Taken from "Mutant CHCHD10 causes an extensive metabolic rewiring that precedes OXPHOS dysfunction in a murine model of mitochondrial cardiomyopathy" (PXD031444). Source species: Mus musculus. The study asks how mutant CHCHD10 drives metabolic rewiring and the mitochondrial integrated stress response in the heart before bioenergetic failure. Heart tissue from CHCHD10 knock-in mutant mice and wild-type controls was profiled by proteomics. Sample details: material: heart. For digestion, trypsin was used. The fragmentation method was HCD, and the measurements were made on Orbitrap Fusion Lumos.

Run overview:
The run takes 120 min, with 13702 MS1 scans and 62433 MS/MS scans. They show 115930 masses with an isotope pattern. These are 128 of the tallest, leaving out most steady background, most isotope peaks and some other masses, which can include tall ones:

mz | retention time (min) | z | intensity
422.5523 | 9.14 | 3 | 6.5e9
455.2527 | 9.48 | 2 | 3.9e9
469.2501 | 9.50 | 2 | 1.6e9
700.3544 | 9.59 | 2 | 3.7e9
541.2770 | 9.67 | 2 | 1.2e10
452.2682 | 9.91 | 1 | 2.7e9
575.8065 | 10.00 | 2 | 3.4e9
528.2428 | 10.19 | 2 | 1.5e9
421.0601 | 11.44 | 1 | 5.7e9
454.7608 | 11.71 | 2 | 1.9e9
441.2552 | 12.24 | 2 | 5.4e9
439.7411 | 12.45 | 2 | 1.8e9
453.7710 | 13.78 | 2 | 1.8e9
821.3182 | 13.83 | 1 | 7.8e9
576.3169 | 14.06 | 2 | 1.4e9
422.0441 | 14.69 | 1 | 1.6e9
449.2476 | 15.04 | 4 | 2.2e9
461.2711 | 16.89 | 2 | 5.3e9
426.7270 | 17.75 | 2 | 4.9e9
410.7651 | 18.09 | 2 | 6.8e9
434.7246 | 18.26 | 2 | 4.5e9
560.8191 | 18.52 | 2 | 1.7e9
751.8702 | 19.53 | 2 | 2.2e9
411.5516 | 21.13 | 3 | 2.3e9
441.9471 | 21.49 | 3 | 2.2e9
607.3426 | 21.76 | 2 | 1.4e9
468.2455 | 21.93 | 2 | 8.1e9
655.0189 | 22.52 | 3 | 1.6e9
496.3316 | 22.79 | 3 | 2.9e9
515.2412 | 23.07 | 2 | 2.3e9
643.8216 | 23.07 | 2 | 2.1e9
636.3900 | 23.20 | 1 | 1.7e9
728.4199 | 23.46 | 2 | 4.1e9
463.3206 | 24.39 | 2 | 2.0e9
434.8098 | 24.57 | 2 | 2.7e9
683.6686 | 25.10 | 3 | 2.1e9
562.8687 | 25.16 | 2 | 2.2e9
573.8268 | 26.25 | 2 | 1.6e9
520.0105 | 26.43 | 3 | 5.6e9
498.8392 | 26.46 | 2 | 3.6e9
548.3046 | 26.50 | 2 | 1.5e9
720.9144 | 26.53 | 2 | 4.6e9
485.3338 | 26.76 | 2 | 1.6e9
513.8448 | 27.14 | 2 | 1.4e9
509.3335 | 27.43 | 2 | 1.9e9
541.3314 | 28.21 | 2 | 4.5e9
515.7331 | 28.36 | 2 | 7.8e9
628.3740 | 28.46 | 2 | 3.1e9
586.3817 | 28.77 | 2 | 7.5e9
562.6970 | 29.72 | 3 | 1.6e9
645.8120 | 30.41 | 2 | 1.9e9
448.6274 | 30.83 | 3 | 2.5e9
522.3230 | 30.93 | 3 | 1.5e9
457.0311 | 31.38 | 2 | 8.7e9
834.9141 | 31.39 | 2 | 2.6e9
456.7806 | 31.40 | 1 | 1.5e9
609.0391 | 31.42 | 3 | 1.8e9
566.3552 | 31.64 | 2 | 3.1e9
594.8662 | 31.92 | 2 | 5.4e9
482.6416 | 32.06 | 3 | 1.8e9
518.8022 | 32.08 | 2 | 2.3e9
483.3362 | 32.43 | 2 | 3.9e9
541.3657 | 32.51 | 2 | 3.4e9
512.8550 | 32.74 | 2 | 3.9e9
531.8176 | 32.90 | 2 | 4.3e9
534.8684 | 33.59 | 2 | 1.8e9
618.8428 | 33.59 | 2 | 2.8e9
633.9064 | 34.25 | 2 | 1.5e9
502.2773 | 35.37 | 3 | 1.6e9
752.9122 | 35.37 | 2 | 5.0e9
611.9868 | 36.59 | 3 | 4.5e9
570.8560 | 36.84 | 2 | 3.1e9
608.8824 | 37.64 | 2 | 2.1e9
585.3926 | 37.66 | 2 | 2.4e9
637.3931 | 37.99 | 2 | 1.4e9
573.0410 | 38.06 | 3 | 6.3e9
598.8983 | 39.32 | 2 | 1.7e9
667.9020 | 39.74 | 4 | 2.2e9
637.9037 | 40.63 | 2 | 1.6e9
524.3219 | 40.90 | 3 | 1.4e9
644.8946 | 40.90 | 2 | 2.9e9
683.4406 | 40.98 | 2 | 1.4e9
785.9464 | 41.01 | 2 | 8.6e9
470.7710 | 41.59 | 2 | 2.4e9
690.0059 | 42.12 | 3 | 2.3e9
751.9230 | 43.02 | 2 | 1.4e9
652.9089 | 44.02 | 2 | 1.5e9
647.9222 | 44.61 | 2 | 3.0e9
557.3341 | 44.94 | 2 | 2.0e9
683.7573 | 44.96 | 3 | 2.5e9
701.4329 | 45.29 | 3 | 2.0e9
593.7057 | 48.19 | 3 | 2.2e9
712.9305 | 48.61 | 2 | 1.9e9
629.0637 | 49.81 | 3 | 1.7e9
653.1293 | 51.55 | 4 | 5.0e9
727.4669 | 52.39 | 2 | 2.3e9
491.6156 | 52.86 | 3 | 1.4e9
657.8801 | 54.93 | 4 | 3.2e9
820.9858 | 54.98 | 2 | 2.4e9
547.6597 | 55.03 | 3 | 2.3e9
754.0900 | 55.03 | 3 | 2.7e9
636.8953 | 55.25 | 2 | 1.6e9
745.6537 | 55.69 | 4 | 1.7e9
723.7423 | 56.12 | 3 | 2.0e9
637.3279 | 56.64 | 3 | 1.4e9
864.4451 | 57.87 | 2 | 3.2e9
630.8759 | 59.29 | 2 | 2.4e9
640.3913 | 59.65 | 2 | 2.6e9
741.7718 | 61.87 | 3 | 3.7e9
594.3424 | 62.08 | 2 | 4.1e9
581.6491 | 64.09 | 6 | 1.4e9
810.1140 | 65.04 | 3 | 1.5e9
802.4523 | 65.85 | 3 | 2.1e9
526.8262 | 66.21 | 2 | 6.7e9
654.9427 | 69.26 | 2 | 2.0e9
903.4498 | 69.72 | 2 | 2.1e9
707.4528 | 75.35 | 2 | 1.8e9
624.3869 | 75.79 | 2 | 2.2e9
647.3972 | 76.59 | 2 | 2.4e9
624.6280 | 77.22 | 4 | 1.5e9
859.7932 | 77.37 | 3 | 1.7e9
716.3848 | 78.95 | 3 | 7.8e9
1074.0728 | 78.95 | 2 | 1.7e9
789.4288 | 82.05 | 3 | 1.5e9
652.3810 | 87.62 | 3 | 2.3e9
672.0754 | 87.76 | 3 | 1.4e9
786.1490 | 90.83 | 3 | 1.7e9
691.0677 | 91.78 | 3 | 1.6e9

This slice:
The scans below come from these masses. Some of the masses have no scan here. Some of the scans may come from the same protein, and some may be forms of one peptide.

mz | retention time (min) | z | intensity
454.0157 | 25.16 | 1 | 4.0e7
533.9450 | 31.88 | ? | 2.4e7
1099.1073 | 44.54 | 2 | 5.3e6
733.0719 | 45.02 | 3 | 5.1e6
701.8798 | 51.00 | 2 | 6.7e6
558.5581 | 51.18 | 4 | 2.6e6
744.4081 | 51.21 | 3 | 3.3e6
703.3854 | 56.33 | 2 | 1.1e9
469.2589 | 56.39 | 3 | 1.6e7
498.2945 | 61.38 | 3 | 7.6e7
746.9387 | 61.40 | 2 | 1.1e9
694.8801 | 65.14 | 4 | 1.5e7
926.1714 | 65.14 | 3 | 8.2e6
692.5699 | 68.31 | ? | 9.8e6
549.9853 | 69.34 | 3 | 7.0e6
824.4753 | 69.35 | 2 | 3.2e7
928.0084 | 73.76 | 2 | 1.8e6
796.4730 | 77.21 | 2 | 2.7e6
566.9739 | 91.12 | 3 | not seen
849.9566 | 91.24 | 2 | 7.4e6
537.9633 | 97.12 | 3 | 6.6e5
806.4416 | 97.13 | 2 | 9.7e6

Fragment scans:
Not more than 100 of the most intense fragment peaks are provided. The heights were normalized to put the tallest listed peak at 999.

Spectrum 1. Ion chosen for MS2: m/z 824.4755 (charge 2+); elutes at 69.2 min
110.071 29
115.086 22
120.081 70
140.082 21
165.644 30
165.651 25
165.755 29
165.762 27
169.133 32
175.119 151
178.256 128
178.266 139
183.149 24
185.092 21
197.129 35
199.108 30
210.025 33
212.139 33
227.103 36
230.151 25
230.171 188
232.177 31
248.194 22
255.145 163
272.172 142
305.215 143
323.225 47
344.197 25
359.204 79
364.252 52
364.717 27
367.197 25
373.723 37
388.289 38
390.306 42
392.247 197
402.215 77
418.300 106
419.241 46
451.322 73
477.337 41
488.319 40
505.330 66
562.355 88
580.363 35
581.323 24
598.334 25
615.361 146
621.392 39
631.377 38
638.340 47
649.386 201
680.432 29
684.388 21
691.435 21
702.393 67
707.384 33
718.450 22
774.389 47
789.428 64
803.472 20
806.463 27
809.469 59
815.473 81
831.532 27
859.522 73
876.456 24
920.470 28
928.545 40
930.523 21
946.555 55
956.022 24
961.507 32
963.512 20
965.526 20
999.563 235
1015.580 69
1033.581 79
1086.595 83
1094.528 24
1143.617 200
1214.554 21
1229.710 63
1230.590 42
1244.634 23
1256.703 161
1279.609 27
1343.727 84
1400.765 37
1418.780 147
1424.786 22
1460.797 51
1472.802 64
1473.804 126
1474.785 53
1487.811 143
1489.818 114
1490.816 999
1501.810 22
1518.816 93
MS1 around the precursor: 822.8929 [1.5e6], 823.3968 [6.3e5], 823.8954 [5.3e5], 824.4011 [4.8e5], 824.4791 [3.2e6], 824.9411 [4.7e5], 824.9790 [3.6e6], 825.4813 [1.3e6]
Candidate sequences:
1) [TMTpro]-SLGSPLSSPVFPR (99%)
Matched peaks: 120.081 imm F, 169.133 internal-PV-CO, 175.119 y1, 185.092 internal-SP, 197.129 internal-PV, 255.145 y2-NH3, 272.172 y2, 305.215 tag ion, 344.197 internal-PVF, 364.252 a1, 392.247 b1, 402.215 y3-NH3, 419.241 y3, 477.337 a2, 505.330 b2, 562.355 b3, 598.334 y5-NH3, 615.361 y5, 621.392 a4, 631.377 b4-H2O, 649.386 b4, 684.388 y6-H2O, 702.393 y6, 789.428 y7, 815.473 p-H2O++, 831.532 a6, 859.522 b6, 928.545 b7-H2O, 946.555 b7, 999.563 y9, 1015.580 b8-H2O, 1033.581 b8, 1086.595 y10, 1143.617 y11, 1229.710 b10, 1256.703 y12

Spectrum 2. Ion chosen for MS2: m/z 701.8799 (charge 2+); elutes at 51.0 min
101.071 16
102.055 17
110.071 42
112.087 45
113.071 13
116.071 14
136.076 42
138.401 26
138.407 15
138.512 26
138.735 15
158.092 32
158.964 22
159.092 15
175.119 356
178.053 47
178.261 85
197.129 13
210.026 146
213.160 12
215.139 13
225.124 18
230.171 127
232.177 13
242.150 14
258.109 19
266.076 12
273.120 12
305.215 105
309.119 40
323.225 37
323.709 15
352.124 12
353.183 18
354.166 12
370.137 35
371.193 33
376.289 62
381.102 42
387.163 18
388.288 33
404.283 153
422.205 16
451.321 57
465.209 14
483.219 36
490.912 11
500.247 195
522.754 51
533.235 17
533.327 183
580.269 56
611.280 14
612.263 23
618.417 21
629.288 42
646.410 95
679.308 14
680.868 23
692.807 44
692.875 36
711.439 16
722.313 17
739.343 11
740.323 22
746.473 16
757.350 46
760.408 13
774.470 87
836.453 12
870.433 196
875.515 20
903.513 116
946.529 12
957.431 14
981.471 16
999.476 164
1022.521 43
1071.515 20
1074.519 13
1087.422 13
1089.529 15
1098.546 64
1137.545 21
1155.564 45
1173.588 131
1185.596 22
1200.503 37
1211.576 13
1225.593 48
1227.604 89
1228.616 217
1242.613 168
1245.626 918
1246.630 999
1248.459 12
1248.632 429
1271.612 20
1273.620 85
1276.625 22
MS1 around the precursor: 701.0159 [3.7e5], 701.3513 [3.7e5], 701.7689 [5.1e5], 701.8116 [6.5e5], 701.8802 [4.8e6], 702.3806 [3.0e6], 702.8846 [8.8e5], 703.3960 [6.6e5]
Candidate sequences:
1) [TMTpro]-VELQELN[Ammonia-loss]DR (75%)
Matched peaks: 101.071 imm Q, 102.055 imm E, 112.087 imm R-NH3, 158.092 y1-NH3, 175.119 y1, 273.120 y2-NH3, 305.215 tag ion, 353.183 internal-ELQ-H2O, 370.137 y3-NH3, 371.193 internal-ELQ, 376.289 a1, 387.163 y3, 404.283 b1, 483.219 y4-NH3, 500.247 y4, 533.327 b2, 611.280 y5-H2O, 612.263 y5-NH3, 618.417 a3, 629.288 y5, 646.410 b3, 692.875 p-H2O++, 739.343 y6-H2O, 740.323 y6-NH3, 746.473 a4, 757.350 y6, 774.470 b4, 870.433 y7, 875.515 a5, 903.513 b5, 981.471 y8-H2O, 999.476 y8

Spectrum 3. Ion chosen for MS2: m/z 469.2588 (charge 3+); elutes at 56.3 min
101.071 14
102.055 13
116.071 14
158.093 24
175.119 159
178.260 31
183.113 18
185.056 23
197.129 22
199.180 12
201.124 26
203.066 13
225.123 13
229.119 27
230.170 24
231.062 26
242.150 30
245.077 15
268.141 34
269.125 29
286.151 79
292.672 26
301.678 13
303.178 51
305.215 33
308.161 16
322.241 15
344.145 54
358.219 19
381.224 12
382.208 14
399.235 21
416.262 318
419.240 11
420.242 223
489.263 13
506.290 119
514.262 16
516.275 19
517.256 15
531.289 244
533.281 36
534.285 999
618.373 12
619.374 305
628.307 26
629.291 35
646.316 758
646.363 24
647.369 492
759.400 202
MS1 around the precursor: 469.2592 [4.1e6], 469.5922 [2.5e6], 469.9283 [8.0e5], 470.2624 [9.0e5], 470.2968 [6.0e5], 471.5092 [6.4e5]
Candidate sequences:
1) [TMTpro]-DNLIDDLQR (99%)
Matched peaks: 101.071 imm Q, 158.093 y1-NH3, 175.119 y1, 201.124 internal-ID-CO, 203.066 internal-DD-CO, 229.119 internal-ID, 231.062 internal-DD, 242.150 internal-LQ, 286.151 y2-NH3, 303.178 y2, 305.215 tag ion, 344.145 internal-IDD, 399.235 y3-NH3, 416.262 y3, 420.242 b1, 506.290 a2, 514.262 y4-NH3, 516.275 b2-H2O, 517.256 b2-NH3, 531.289 y4, 534.285 b2, 619.374 a3, 628.307 y5-H2O, 629.291 y5-NH3, 646.316 y5, 647.369 b3, 759.400 y6

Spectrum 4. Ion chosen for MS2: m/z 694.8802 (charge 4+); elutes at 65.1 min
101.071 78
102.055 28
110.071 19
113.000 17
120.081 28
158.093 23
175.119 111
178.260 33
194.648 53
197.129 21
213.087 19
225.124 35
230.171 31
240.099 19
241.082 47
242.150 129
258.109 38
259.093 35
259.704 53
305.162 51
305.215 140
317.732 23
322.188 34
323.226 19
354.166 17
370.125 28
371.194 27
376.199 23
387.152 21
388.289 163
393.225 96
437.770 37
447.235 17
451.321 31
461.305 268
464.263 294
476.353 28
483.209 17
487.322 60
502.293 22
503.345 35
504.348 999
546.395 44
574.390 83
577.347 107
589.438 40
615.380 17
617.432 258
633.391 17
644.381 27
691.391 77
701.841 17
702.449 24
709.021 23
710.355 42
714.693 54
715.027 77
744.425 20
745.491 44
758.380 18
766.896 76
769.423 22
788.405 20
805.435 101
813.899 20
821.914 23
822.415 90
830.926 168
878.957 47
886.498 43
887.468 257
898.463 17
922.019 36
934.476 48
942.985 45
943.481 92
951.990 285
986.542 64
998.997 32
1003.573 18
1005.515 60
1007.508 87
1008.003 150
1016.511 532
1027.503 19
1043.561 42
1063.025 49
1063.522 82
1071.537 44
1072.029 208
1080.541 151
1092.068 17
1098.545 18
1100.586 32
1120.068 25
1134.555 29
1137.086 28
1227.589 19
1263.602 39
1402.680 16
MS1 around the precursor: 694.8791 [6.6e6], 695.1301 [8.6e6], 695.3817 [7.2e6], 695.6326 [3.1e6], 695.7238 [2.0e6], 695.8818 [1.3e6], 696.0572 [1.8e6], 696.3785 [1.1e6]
Candidate sequences:
1) AK[TMTpro]LQEEIQLREEAENNLAAFR (99%)
Matched peaks: 101.071 imm Q, 102.055 imm E, 120.081 imm F, 158.093 y1-NH3, 175.119 y1, 240.099 internal-QE-H2O, 241.082 internal-EE-H2O, 242.150 internal-LQ, 258.109 internal-QE, 259.093 internal-EE, 305.162 y2-NH3, 305.215 tag ion, 322.188 y2, 371.194 internal-LQE, 376.199 y3-NH3, 387.152 internal-QEE, 393.225 y3, 437.770 b5++, 447.235 y4-NH3, 464.263 y4, 476.353 a2, 487.322 b2-NH3, 502.293 b6++, 504.348 b2, 546.395 internal-K[TMTpro]L, 577.347 y5, 589.438 a3, 617.432 b3, 691.391 y6, 701.841 y12-NH3++, 710.355 y12++, 745.491 b4, 766.896 y13++, 788.405 y7-NH3, 805.435 y7, 821.914 y14-H2O++, 822.415 y14-NH3++, 830.926 y14++, 878.957 y15-NH3++, 886.498 b12++, 887.468 y15++, 922.019 b13++, 934.476 y8, 942.985 y16-H2O++, 943.481 y16-NH3++, 951.990 y16++, 986.542 b14++, 1003.573 b6, 1005.515 y9, 1007.508 y17-H2O++, 1008.003 y17-NH3++, 1016.511 y17++, 1043.561 b15++, 1071.537 y18-H2O++, 1072.029 y18-NH3++, 1080.541 y18++, 1092.068 b16-NH3++, 1100.586 b16++, 1134.555 y10, 1137.086 y19++, 1263.602 y11, 1402.680 y12-NH3

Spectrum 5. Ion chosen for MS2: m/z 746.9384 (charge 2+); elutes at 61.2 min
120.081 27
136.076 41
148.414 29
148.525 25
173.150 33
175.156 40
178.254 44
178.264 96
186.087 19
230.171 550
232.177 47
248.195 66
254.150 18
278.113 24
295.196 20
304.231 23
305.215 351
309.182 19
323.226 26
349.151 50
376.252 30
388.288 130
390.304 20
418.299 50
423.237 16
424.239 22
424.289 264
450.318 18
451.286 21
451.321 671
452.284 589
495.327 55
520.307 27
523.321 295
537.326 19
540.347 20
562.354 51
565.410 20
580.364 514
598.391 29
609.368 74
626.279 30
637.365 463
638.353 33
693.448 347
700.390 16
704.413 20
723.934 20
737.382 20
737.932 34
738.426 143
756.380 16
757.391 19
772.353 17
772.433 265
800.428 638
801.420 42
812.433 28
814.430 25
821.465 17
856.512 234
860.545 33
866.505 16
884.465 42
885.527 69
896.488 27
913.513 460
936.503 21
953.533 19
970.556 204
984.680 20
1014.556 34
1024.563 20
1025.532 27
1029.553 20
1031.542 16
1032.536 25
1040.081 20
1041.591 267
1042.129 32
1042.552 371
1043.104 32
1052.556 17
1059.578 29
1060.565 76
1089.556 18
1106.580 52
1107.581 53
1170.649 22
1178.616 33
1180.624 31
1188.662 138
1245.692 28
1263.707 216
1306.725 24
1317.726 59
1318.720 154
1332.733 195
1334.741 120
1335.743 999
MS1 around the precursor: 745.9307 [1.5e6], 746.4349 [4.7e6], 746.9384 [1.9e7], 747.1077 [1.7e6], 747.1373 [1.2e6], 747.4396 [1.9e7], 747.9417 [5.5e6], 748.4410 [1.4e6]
Candidate sequences:
1) [TMTpro]-FANYIEK[TMTpro] (99%)
Matched peaks: 120.081 imm F, 136.076 imm Y, 186.087 internal-AN, 278.113 internal-NY, 305.215 tag ion, 349.151 internal-ANY, 424.289 a1, 451.321 y1, 452.284 b1, 495.327 a2, 523.321 b2, 562.354 y2-H2O, 580.364 y2, 609.368 a3, 637.365 b3, 693.448 y3, 737.932 p-H2O++, 738.426 p-NH3++, 772.433 a4, 800.428 b4, 856.512 y4, 896.488 b5-NH3, 913.513 b5, 953.533 y5-NH3, 970.556 y5, 1014.556 a6, 1024.563 y6-NH3, 1025.532 b6-NH3, 1041.591 y6, 1042.552 b6

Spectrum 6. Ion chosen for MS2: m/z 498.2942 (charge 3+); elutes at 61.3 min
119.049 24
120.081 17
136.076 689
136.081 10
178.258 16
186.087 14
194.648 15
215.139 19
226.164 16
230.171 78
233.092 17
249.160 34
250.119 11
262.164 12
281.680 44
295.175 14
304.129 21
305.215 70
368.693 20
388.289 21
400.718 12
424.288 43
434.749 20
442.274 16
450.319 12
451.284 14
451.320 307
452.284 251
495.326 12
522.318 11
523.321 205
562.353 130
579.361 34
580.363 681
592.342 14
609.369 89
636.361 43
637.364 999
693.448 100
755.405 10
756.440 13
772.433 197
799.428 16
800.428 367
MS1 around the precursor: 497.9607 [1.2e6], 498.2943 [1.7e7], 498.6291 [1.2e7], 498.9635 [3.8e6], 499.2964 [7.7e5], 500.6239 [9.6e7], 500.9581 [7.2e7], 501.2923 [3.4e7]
Same neutral mass as scan 5, in a different charge state and at about the same time. Recurring here: that scan's b1, b2, b3, b4, y1, y2 and y3.
Candidate sequences:
1) [TMTpro]-FANYIEK[TMTpro] (99%)
Matched peaks: 120.081 imm F, 136.076 imm Y, 186.087 internal-AN, 226.164 y1++, 281.680 y2-H2O++, 305.215 tag ion, 424.288 a1, 451.320 y1, 452.284 b1, 495.326 a2, 523.321 b2, 562.353 y2-H2O, 580.363 y2, 609.369 a3, 637.364 b3, 693.448 y3, 772.433 a4, 800.428 b4

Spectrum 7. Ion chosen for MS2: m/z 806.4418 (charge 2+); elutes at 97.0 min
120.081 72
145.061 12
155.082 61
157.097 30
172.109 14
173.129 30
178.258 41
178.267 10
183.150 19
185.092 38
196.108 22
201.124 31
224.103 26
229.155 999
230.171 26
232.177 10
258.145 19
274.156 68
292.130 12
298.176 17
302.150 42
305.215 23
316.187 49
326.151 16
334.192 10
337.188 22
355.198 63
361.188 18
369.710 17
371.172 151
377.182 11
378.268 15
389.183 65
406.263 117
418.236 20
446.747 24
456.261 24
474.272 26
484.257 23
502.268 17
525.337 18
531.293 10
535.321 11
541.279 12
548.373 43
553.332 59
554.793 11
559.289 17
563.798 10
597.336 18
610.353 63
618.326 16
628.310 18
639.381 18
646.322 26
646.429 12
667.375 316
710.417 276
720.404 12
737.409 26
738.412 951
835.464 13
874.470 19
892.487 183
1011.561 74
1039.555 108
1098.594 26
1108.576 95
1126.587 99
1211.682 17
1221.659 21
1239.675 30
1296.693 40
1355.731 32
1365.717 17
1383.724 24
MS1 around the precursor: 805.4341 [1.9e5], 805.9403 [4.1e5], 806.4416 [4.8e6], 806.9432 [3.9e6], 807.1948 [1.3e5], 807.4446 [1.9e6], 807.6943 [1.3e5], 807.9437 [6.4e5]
Candidate sequences:
1) [TMTpro]-TFGGAPGFSLGSPL (99%)
Matched peaks: 120.081 imm F, 145.061 internal-GS, 155.082 internal-PG, 157.097 internal-SP-CO, 173.129 internal-SL-CO, 185.092 internal-SP, 201.124 internal-SL, 229.155 y2, 258.145 internal-SLG, 292.130 internal-GFS, 298.176 y3-H2O, 302.150 internal-PGF, 305.215 tag ion, 316.187 y3, 355.198 y4-H2O, 378.268 a1, 389.183 internal-PGFS, 406.263 b1, 502.268 internal-PGFSL, 525.337 a2, 535.321 b2-H2O, 553.332 b2, 559.289 internal-PGFSLG, 610.353 b3, 639.381 a4, 667.375 b4, 710.417 a5, 738.412 b5, 835.464 b6, 874.470 y9, 892.487 b7, 1011.561 a8, 1039.555 b8, 1098.594 a9, 1108.576 b9-H2O, 1126.587 b9, 1211.682 a10, 1221.659 b10-H2O, 1239.675 b10, 1296.693 b11, 1355.731 a12, 1365.717 b12-H2O, 1383.724 b12

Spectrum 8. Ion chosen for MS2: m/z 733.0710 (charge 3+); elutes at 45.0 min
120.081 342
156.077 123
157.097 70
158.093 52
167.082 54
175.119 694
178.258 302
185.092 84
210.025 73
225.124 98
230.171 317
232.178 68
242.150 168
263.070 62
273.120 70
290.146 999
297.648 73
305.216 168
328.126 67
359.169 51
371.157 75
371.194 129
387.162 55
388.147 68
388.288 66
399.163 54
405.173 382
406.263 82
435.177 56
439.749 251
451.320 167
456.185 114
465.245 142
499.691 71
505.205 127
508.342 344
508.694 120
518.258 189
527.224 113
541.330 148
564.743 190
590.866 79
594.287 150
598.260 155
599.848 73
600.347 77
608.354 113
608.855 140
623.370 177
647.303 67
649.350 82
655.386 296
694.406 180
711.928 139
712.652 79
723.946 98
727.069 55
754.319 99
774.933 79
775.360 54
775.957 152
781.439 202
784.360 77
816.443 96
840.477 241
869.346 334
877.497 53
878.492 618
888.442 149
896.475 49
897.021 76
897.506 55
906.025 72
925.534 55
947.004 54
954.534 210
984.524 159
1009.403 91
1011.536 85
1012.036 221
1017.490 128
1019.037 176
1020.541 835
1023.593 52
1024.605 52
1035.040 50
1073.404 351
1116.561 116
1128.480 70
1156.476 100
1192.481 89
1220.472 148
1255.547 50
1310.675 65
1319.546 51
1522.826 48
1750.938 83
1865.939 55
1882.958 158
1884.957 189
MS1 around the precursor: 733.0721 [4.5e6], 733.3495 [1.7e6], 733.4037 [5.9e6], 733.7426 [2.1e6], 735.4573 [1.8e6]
Candidate sequences:
1) [TMTpro]-TNEK[TMTpro]VELQELN[Deamidated]DR (99%)
Matched peaks: 158.093 y1-NH3, 175.119 y1, 273.120 y2-NH3, 290.146 y2, 305.216 tag ion, 371.194 internal-ELQ, 387.162 y3-H2O, 388.147 y3-NH3, 405.173 y3, 406.263 b1, 518.258 y4, 541.330 b4++, 590.866 b5++, 647.303 y5, 649.350 b3, 655.386 b6++, 711.928 b7++, 727.069 p-H2O+++, 774.933 y10++, 775.360 y6, 775.957 b8++, 840.477 b9++, 888.442 y7, 896.475 y12++, 897.021 b10++, 954.534 b11++, 1017.490 y8, 1116.561 y9

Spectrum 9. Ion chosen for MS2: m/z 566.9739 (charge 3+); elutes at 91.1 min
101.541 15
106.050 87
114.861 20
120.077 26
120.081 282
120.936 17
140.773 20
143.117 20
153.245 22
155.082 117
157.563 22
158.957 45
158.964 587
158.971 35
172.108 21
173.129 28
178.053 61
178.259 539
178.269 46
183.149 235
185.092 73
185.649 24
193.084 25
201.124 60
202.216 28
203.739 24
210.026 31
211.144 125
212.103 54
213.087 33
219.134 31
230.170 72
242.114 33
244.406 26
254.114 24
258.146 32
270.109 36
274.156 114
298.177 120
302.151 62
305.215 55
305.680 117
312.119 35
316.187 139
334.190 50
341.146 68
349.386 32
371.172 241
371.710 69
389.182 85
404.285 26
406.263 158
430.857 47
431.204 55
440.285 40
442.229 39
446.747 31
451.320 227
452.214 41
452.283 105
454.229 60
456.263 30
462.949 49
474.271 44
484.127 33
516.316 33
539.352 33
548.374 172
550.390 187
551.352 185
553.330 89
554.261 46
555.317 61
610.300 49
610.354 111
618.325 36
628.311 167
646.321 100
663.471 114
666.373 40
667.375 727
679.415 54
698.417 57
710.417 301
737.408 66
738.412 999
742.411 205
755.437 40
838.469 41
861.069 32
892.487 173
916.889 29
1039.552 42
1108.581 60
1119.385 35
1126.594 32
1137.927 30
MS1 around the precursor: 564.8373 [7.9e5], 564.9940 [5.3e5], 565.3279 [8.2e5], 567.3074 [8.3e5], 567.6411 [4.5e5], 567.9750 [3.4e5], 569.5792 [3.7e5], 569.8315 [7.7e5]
Against scan 7, this peptide measures about 87.03 Da heavier. The peaks in common include scan 7's b1, b2, b3, b4, b5, b7, b8 and b9. Shifted by that mass: scan 7's y2 to 316.187 (y3 here).
Candidate sequences:
1) [TMTpro]-TFGGAPGFSLGSPLS (99%)
Matched peaks: 106.050 y1, 120.081 imm F, 201.124 y2-H2O, 219.134 y2, 242.114 internal-GSP, 258.146 internal-SLG, 298.177 y3-H2O, 302.151 internal-PGF, 305.215 tag ion, 316.187 y3, 389.182 internal-PGFS, 406.263 b1, 442.229 y5-H2O, 553.330 b2, 555.317 y6-H2O, 610.354 b3, 667.375 b4, 710.417 a5, 738.412 b5, 892.487 b7, 1039.552 b8, 1108.581 b9-H2O, 1126.594 b9

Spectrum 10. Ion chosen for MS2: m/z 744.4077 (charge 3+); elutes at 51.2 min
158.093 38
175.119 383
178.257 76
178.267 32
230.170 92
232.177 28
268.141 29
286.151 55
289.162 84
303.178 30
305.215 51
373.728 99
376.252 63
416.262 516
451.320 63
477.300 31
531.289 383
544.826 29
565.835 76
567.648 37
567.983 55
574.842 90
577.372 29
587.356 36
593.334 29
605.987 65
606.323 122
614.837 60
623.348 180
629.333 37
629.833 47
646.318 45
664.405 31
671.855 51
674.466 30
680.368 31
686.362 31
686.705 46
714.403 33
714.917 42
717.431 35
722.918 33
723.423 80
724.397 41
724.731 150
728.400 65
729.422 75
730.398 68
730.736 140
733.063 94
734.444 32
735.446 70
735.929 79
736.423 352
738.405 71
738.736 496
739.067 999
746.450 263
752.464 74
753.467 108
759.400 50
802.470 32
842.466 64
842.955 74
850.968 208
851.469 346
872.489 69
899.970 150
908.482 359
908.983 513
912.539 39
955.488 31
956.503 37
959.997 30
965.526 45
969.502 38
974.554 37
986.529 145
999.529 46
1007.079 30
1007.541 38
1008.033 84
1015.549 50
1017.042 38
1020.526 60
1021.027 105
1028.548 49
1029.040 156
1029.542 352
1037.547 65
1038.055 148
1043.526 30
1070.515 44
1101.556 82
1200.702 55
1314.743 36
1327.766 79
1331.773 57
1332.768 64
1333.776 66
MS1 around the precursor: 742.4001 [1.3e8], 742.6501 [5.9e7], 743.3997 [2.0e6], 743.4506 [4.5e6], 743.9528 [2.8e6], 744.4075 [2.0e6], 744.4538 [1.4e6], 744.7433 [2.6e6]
Compared with scan 3, this peptide measures about 825.45 Da heavier. The peaks in common include that scan's y1, y2, y3, y4, y5 and y6.
Candidate sequences:
1) [TMTpro]-ARVDVERDNLIDDLQR (99%)
Matched peaks: 158.093 y1-NH3, 175.119 y1, 286.151 y2-NH3, 303.178 y2, 305.215 tag ion, 373.728 b4++, 376.252 b1, 416.262 y3, 531.289 y4, 565.835 b7++, 614.837 b8-NH3++, 623.348 b8++, 629.333 y10++, 629.833 y10++ isotope, 646.318 y5, 671.855 b9-NH3++, 680.368 b9++, 728.400 b10-NH3++, 729.422 b4-NH3, 738.405 p-H2O+++, 738.736 p-NH3+++, 739.067 p-NH3+++ isotope, 746.450 b4, 759.400 y6, 850.968 b12++, 851.469 b12++ isotope, 872.489 y7, 899.970 b13-NH3++, 908.482 b13++, 908.983 b13++ isotope, 956.503 b14-NH3++, 969.502 y8-NH3, 974.554 b6, 986.529 y8, 1101.556 y9

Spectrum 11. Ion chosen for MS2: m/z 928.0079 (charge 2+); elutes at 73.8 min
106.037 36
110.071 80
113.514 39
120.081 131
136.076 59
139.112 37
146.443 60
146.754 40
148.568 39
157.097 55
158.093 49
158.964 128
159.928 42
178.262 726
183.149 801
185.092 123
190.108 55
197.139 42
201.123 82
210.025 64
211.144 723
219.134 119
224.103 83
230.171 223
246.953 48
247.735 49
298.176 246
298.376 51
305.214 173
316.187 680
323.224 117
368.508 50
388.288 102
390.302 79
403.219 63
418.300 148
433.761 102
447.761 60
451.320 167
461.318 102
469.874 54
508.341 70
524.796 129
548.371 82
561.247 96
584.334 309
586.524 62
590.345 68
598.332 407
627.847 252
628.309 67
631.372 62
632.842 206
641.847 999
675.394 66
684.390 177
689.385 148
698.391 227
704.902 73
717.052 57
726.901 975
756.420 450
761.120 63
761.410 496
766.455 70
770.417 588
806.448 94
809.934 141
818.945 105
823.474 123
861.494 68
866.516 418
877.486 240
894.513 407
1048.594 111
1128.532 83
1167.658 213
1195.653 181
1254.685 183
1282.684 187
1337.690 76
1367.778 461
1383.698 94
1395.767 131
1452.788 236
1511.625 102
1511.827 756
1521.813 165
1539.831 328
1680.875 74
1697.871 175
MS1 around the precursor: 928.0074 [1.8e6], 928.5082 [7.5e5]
Against scan 9, the neutral mass is about 156.10 Da heavier. Recurring here: scan 9's y2 and y3. Shifted by that mass: that scan's b3 to 766.455 (b4 here), b4 to 823.474 (b5 here), b5 to 894.513 (b6 here), b7 to 1048.594 (b8 here), b8 to 1195.653 (b9 here).
Candidate sequences:
1) [TMTpro]-RTFGGAPGFSLGSPLS (99%)
Matched peaks: 120.081 imm F, 157.097 internal-SP-CO, 183.149 internal-PL-CO, 185.092 internal-SP, 201.123 y2-H2O, 211.144 internal-PL, 219.134 y2, 298.176 y3-H2O, 305.214 tag ion, 316.187 y3, 403.219 y4, 461.318 b1, 524.796 b8++, 598.332 b9++, 632.842 b10-H2O++, 641.847 b10++, 689.385 b11-H2O++, 698.391 b11++, 726.901 b12++, 761.410 b13-H2O++, 766.455 b4, 770.417 b13++, 806.448 b5-NH3, 809.934 b14-H2O++, 818.945 b14++, 823.474 b5, 866.516 a6, 877.486 b6-NH3, 894.513 b6, 1048.594 b8, 1167.658 a9, 1195.653 b9, 1254.685 a10, 1282.684 b10, 1367.778 a11, 1395.767 b11, 1452.788 b12, 1511.827 a13, 1521.813 b13-H2O, 1539.831 b13

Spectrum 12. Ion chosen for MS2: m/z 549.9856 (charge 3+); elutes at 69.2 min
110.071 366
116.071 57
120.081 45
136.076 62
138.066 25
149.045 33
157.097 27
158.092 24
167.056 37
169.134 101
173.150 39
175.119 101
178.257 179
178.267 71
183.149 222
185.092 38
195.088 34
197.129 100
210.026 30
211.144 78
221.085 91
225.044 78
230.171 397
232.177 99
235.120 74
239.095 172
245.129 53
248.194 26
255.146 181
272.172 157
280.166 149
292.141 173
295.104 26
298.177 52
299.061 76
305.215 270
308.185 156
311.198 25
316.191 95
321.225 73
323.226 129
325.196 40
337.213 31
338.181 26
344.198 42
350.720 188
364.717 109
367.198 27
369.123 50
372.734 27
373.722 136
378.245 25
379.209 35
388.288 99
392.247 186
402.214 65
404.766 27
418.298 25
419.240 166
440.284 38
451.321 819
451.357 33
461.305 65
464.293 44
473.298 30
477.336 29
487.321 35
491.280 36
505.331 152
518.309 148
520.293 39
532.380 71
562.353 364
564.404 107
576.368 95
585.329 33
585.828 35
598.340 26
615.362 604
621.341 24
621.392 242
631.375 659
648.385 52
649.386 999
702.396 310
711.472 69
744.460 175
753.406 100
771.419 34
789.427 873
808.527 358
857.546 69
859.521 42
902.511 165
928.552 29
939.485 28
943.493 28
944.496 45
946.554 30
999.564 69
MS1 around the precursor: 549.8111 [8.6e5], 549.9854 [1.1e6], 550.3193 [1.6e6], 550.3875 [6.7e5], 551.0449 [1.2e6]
The same neutral mass as scan 1, in a different charge state and at about the same time. The peaks in common include scan 1's b7, y1, y2, y3, y5, y6, y7 and y9.
Candidate sequences:
1) [TMTpro]-SLGSPLSSPVFPR (99%)
Matched peaks: 120.081 imm F, 157.097 internal-SP-CO, 158.092 y1-NH3, 169.134 internal-PV-CO, 175.119 y1, 183.149 internal-PL-CO, 185.092 internal-SP, 197.129 internal-PV, 211.144 internal-PL, 245.129 internal-FP, 255.146 y2-NH3, 272.172 y2, 280.166 internal-SPL-H2O, 298.177 internal-SPL, 305.215 tag ion, 308.185 y5++, 344.198 internal-PVF, 392.247 b1, 402.214 y3-NH3, 419.240 y3, 477.336 a2, 487.321 b2-H2O, 491.280 y9-H2O++, 505.331 b2, 518.309 y4, 562.353 b3, 598.340 y5-NH3, 615.362 y5, 621.392 a4, 631.375 b4-H2O, 649.386 b4, 702.396 y6, 771.419 y7-H2O, 789.427 y7, 859.521 b6, 902.511 y8, 928.552 b7-H2O, 946.554 b7, 999.564 y9

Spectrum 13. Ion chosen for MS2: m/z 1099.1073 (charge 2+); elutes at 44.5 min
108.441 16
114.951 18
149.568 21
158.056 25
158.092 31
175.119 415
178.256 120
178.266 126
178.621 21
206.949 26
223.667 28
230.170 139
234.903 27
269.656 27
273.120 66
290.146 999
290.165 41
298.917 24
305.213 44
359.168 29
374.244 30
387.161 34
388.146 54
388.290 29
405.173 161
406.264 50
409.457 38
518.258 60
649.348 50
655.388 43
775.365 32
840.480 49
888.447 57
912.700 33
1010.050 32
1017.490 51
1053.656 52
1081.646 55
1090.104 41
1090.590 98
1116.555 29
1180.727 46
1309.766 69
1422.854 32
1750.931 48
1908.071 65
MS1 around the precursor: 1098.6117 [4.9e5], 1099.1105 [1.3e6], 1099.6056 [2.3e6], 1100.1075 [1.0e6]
The same neutral mass as scan 8, in a different charge state. Recurring here: that scan's y1, y2, y3, y4, y6, y7, y8 and y9.
Candidate sequences:
1) [TMTpro]-TNEK[TMTpro]VELQELN[Deamidated]DR (99%)
Matched peaks: 158.092 y1-NH3, 175.119 y1, 273.120 y2-NH3, 290.146 y2, 305.213 tag ion, 387.161 y3-H2O, 388.146 y3-NH3, 405.173 y3, 406.264 b1, 518.258 y4, 649.348 b3, 655.388 b6++, 775.365 y6, 840.480 b9++, 888.447 y7, 1017.490 y8, 1053.656 a4, 1081.646 b4, 1090.104 p-H2O++, 1090.590 p-NH3++, 1116.555 y9, 1180.727 b5, 1309.766 b6, 1422.854 b7, 1908.071 b11

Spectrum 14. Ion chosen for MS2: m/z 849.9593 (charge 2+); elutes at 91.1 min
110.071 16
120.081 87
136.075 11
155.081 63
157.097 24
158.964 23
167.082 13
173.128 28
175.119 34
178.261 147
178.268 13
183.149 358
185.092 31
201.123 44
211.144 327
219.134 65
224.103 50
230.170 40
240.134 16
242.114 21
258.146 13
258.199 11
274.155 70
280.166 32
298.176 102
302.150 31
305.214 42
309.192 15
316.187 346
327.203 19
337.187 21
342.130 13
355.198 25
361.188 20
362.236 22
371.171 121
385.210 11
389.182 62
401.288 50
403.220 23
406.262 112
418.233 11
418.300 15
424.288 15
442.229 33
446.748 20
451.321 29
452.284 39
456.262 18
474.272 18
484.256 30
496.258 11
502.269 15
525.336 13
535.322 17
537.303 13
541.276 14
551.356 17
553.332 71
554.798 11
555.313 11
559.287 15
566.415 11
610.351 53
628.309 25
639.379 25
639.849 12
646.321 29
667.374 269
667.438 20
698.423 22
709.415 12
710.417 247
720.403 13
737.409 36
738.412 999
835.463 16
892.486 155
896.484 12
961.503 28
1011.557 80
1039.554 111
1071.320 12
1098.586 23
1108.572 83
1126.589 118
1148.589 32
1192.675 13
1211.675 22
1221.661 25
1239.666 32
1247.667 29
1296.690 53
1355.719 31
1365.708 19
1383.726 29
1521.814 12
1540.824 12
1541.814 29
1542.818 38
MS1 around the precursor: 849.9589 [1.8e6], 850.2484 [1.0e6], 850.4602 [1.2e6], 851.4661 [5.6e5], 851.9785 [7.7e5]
Same neutral mass as scan 9, in a different charge state and at about the same time. The peaks in common include scan 9's b3, b4, b5, b7, b8, b9, y2 and y3.
Candidate sequences:
1) [TMTpro]-TFGGAPGFSLGSPLS (99%)
Matched peaks: 120.081 imm F, 155.081 internal-PG, 157.097 internal-SP-CO, 167.082 internal-SP-H2O, 183.149 internal-PL-CO, 185.092 internal-SP, 201.123 y2-H2O, 211.144 internal-PL, 219.134 y2, 224.103 internal-GSP-H2O, 240.134 internal-SLG-H2O, 242.114 internal-GSP, 258.146 internal-SLG, 298.176 y3-H2O, 302.150 internal-PGF, 305.214 tag ion, 316.187 y3, 355.198 internal-LGSP, 385.210 y4-H2O, 389.182 internal-PGFS, 403.220 y4, 406.262 b1, 442.229 y5-H2O, 502.269 internal-PGFSL, 525.336 a2, 535.322 b2-H2O, 553.332 b2, 555.313 y6-H2O, 559.287 internal-PGFSLG, 610.351 b3, 639.379 a4, 667.374 b4, 710.417 a5, 720.403 b5-H2O, 738.412 b5, 835.463 b6, 892.486 b7, 961.503 y10, 1011.557 a8, 1039.554 b8, 1098.586 a9, 1108.572 b9-H2O, 1126.589 b9, 1211.675 a10, 1221.661 b10-H2O, 1239.666 b10, 1296.690 b11, 1365.708 b12-H2O, 1383.726 b12

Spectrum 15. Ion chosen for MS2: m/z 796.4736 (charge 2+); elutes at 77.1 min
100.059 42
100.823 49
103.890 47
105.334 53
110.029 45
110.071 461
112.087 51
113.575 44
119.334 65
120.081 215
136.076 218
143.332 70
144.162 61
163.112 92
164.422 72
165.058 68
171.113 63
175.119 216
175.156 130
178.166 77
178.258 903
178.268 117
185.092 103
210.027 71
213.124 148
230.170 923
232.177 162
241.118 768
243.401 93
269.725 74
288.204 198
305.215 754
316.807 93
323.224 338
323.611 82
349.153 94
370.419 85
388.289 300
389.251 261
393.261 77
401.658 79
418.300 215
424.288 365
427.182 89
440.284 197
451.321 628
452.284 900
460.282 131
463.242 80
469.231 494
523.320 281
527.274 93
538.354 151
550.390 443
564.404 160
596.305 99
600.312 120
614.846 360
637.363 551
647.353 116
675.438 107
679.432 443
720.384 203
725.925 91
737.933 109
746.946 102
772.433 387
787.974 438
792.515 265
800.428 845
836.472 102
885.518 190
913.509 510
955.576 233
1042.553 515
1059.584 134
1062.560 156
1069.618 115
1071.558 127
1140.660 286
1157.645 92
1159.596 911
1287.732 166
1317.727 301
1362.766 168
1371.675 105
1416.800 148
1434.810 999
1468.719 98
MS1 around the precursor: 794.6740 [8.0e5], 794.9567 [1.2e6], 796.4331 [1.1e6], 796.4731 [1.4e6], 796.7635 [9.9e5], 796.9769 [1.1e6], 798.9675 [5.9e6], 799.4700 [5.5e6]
Against scan 5, this peptide measures about 99.07 Da heavier. Shared peaks include scan 5's b1, b2, b3, b4, b5 and b6. Shifted by that mass: scan 5's y1 to 550.390 (y2 here), y2 to 679.432 (y3 here), y3 to 792.515 (y4 here), y4 to 955.576 (y5 here), y5 to 1069.618 (y6 here).
Candidate sequences:
1) [TMTpro]-FANYIEK[TMTpro]V (99%)
Matched peaks: 120.081 imm F, 136.076 imm Y, 305.215 tag ion, 349.153 internal-ANY, 424.288 a1, 452.284 b1, 523.320 b2, 550.390 y2, 637.363 b3, 675.438 internal-IEK[TMTpro], 679.432 y3, 737.933 b7++, 772.433 a4, 792.515 y4, 800.428 b4, 885.518 a5, 913.509 b5, 955.576 y5, 1042.553 b6, 1069.618 y6, 1140.660 y7

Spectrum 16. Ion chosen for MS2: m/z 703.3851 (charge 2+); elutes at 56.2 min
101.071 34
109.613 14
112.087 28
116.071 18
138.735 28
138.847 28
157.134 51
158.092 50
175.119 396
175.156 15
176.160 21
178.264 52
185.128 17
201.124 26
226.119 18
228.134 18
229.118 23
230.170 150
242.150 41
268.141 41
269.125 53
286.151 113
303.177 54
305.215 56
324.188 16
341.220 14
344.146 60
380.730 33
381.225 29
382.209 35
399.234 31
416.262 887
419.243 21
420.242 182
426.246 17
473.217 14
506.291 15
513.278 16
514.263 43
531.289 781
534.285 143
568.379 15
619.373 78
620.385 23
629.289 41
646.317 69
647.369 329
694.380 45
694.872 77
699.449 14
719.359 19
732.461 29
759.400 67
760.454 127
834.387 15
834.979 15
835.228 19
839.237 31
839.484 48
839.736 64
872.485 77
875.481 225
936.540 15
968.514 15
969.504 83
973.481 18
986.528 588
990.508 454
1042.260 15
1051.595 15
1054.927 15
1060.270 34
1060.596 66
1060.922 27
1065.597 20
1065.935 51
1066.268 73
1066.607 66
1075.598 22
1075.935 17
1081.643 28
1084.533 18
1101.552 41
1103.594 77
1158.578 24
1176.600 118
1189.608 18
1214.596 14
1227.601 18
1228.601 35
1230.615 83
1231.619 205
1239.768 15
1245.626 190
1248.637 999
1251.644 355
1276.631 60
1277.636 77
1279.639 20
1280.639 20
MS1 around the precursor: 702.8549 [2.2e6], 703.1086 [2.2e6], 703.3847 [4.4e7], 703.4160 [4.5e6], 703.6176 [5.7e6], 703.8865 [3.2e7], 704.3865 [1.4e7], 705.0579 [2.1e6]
Same neutral mass as scan 3, at another charge and at about the same time. Recurring here: scan 3's b2, b3, y1, y2, y3, y4, y5 and y6.
Candidate sequences:
1) [TMTpro]-DNLIDDLQR (99%)
Matched peaks: 101.071 imm Q, 112.087 imm R-NH3, 158.092 y1-NH3, 175.119 y1, 201.124 internal-ID-CO, 228.134 internal-NL, 229.118 internal-ID, 242.150 internal-LQ, 286.151 y2-NH3, 303.177 y2, 305.215 tag ion, 341.220 internal-NLI, 344.146 internal-IDD, 399.234 y3-NH3, 416.262 y3, 420.242 b1, 506.291 a2, 513.278 y4-H2O, 514.263 y4-NH3, 531.289 y4, 534.285 b2, 619.373 a3, 629.289 y5-NH3, 646.317 y5, 647.369 b3, 694.380 p-H2O++, 694.872 p-NH3++, 732.461 a4, 759.400 y6, 760.454 b4, 872.485 y7, 875.481 b5, 968.514 y8-H2O, 969.504 y8-NH3, 973.481 b6-NH3, 986.528 y8, 990.508 b6, 1075.598 a7, 1103.594 b7

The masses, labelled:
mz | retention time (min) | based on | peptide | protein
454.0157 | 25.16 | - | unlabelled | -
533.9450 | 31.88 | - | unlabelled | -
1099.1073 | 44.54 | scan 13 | [TMTpro]-TNEK[TMTpro]VELQELN[Deamidated]DR | Des (or a close relative)
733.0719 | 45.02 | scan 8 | [TMTpro]-TNEK[TMTpro]VELQELN[Deamidated]DR | Des (or a close relative)
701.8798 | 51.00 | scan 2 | [TMTpro]-VELQELN[Ammonia-loss]DR (uncertain) | Des (or a close relative), if the peptide is right
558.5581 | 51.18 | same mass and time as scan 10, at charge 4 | [TMTpro]-ARVDVERDNLIDDLQR | Des
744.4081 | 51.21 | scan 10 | [TMTpro]-ARVDVERDNLIDDLQR | Des
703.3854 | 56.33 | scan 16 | [TMTpro]-DNLIDDLQR | Des
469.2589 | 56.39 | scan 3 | [TMTpro]-DNLIDDLQR | Des
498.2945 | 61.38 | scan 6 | [TMTpro]-FANYIEK[TMTpro] | Des
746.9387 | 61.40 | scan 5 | [TMTpro]-FANYIEK[TMTpro] | Des
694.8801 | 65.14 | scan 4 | AK[TMTpro]LQEEIQLREEAENNLAAFR | Des
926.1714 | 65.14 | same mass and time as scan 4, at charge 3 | AK[TMTpro]LQEEIQLREEAENNLAAFR | Des
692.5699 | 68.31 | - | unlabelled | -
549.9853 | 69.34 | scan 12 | [TMTpro]-SLGSPLSSPVFPR | Des
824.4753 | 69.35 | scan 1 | [TMTpro]-SLGSPLSSPVFPR | Des
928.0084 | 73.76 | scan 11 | [TMTpro]-RTFGGAPGFSLGSPLS | Des
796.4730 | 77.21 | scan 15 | [TMTpro]-FANYIEK[TMTpro]V | Des
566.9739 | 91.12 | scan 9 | [TMTpro]-TFGGAPGFSLGSPLS | Des
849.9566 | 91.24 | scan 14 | [TMTpro]-TFGGAPGFSLGSPLS | Des
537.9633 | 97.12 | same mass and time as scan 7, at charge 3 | [TMTpro]-TFGGAPGFSLGSPL | Des
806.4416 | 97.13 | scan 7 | [TMTpro]-TFGGAPGFSLGSPL | Des

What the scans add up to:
- Scans 1, 3, 4, 5, 6, 7, 8, 9, 10, 11, 12, 13, 14, 15 and 16: 10 peptides of Desmin (Des, P31001). These scans cover residues 16-37, 105-125, 173-188 and 191-211 of its 469 residues. 1 of the peptides could also come from a close relative. Scan 2 may belong here too.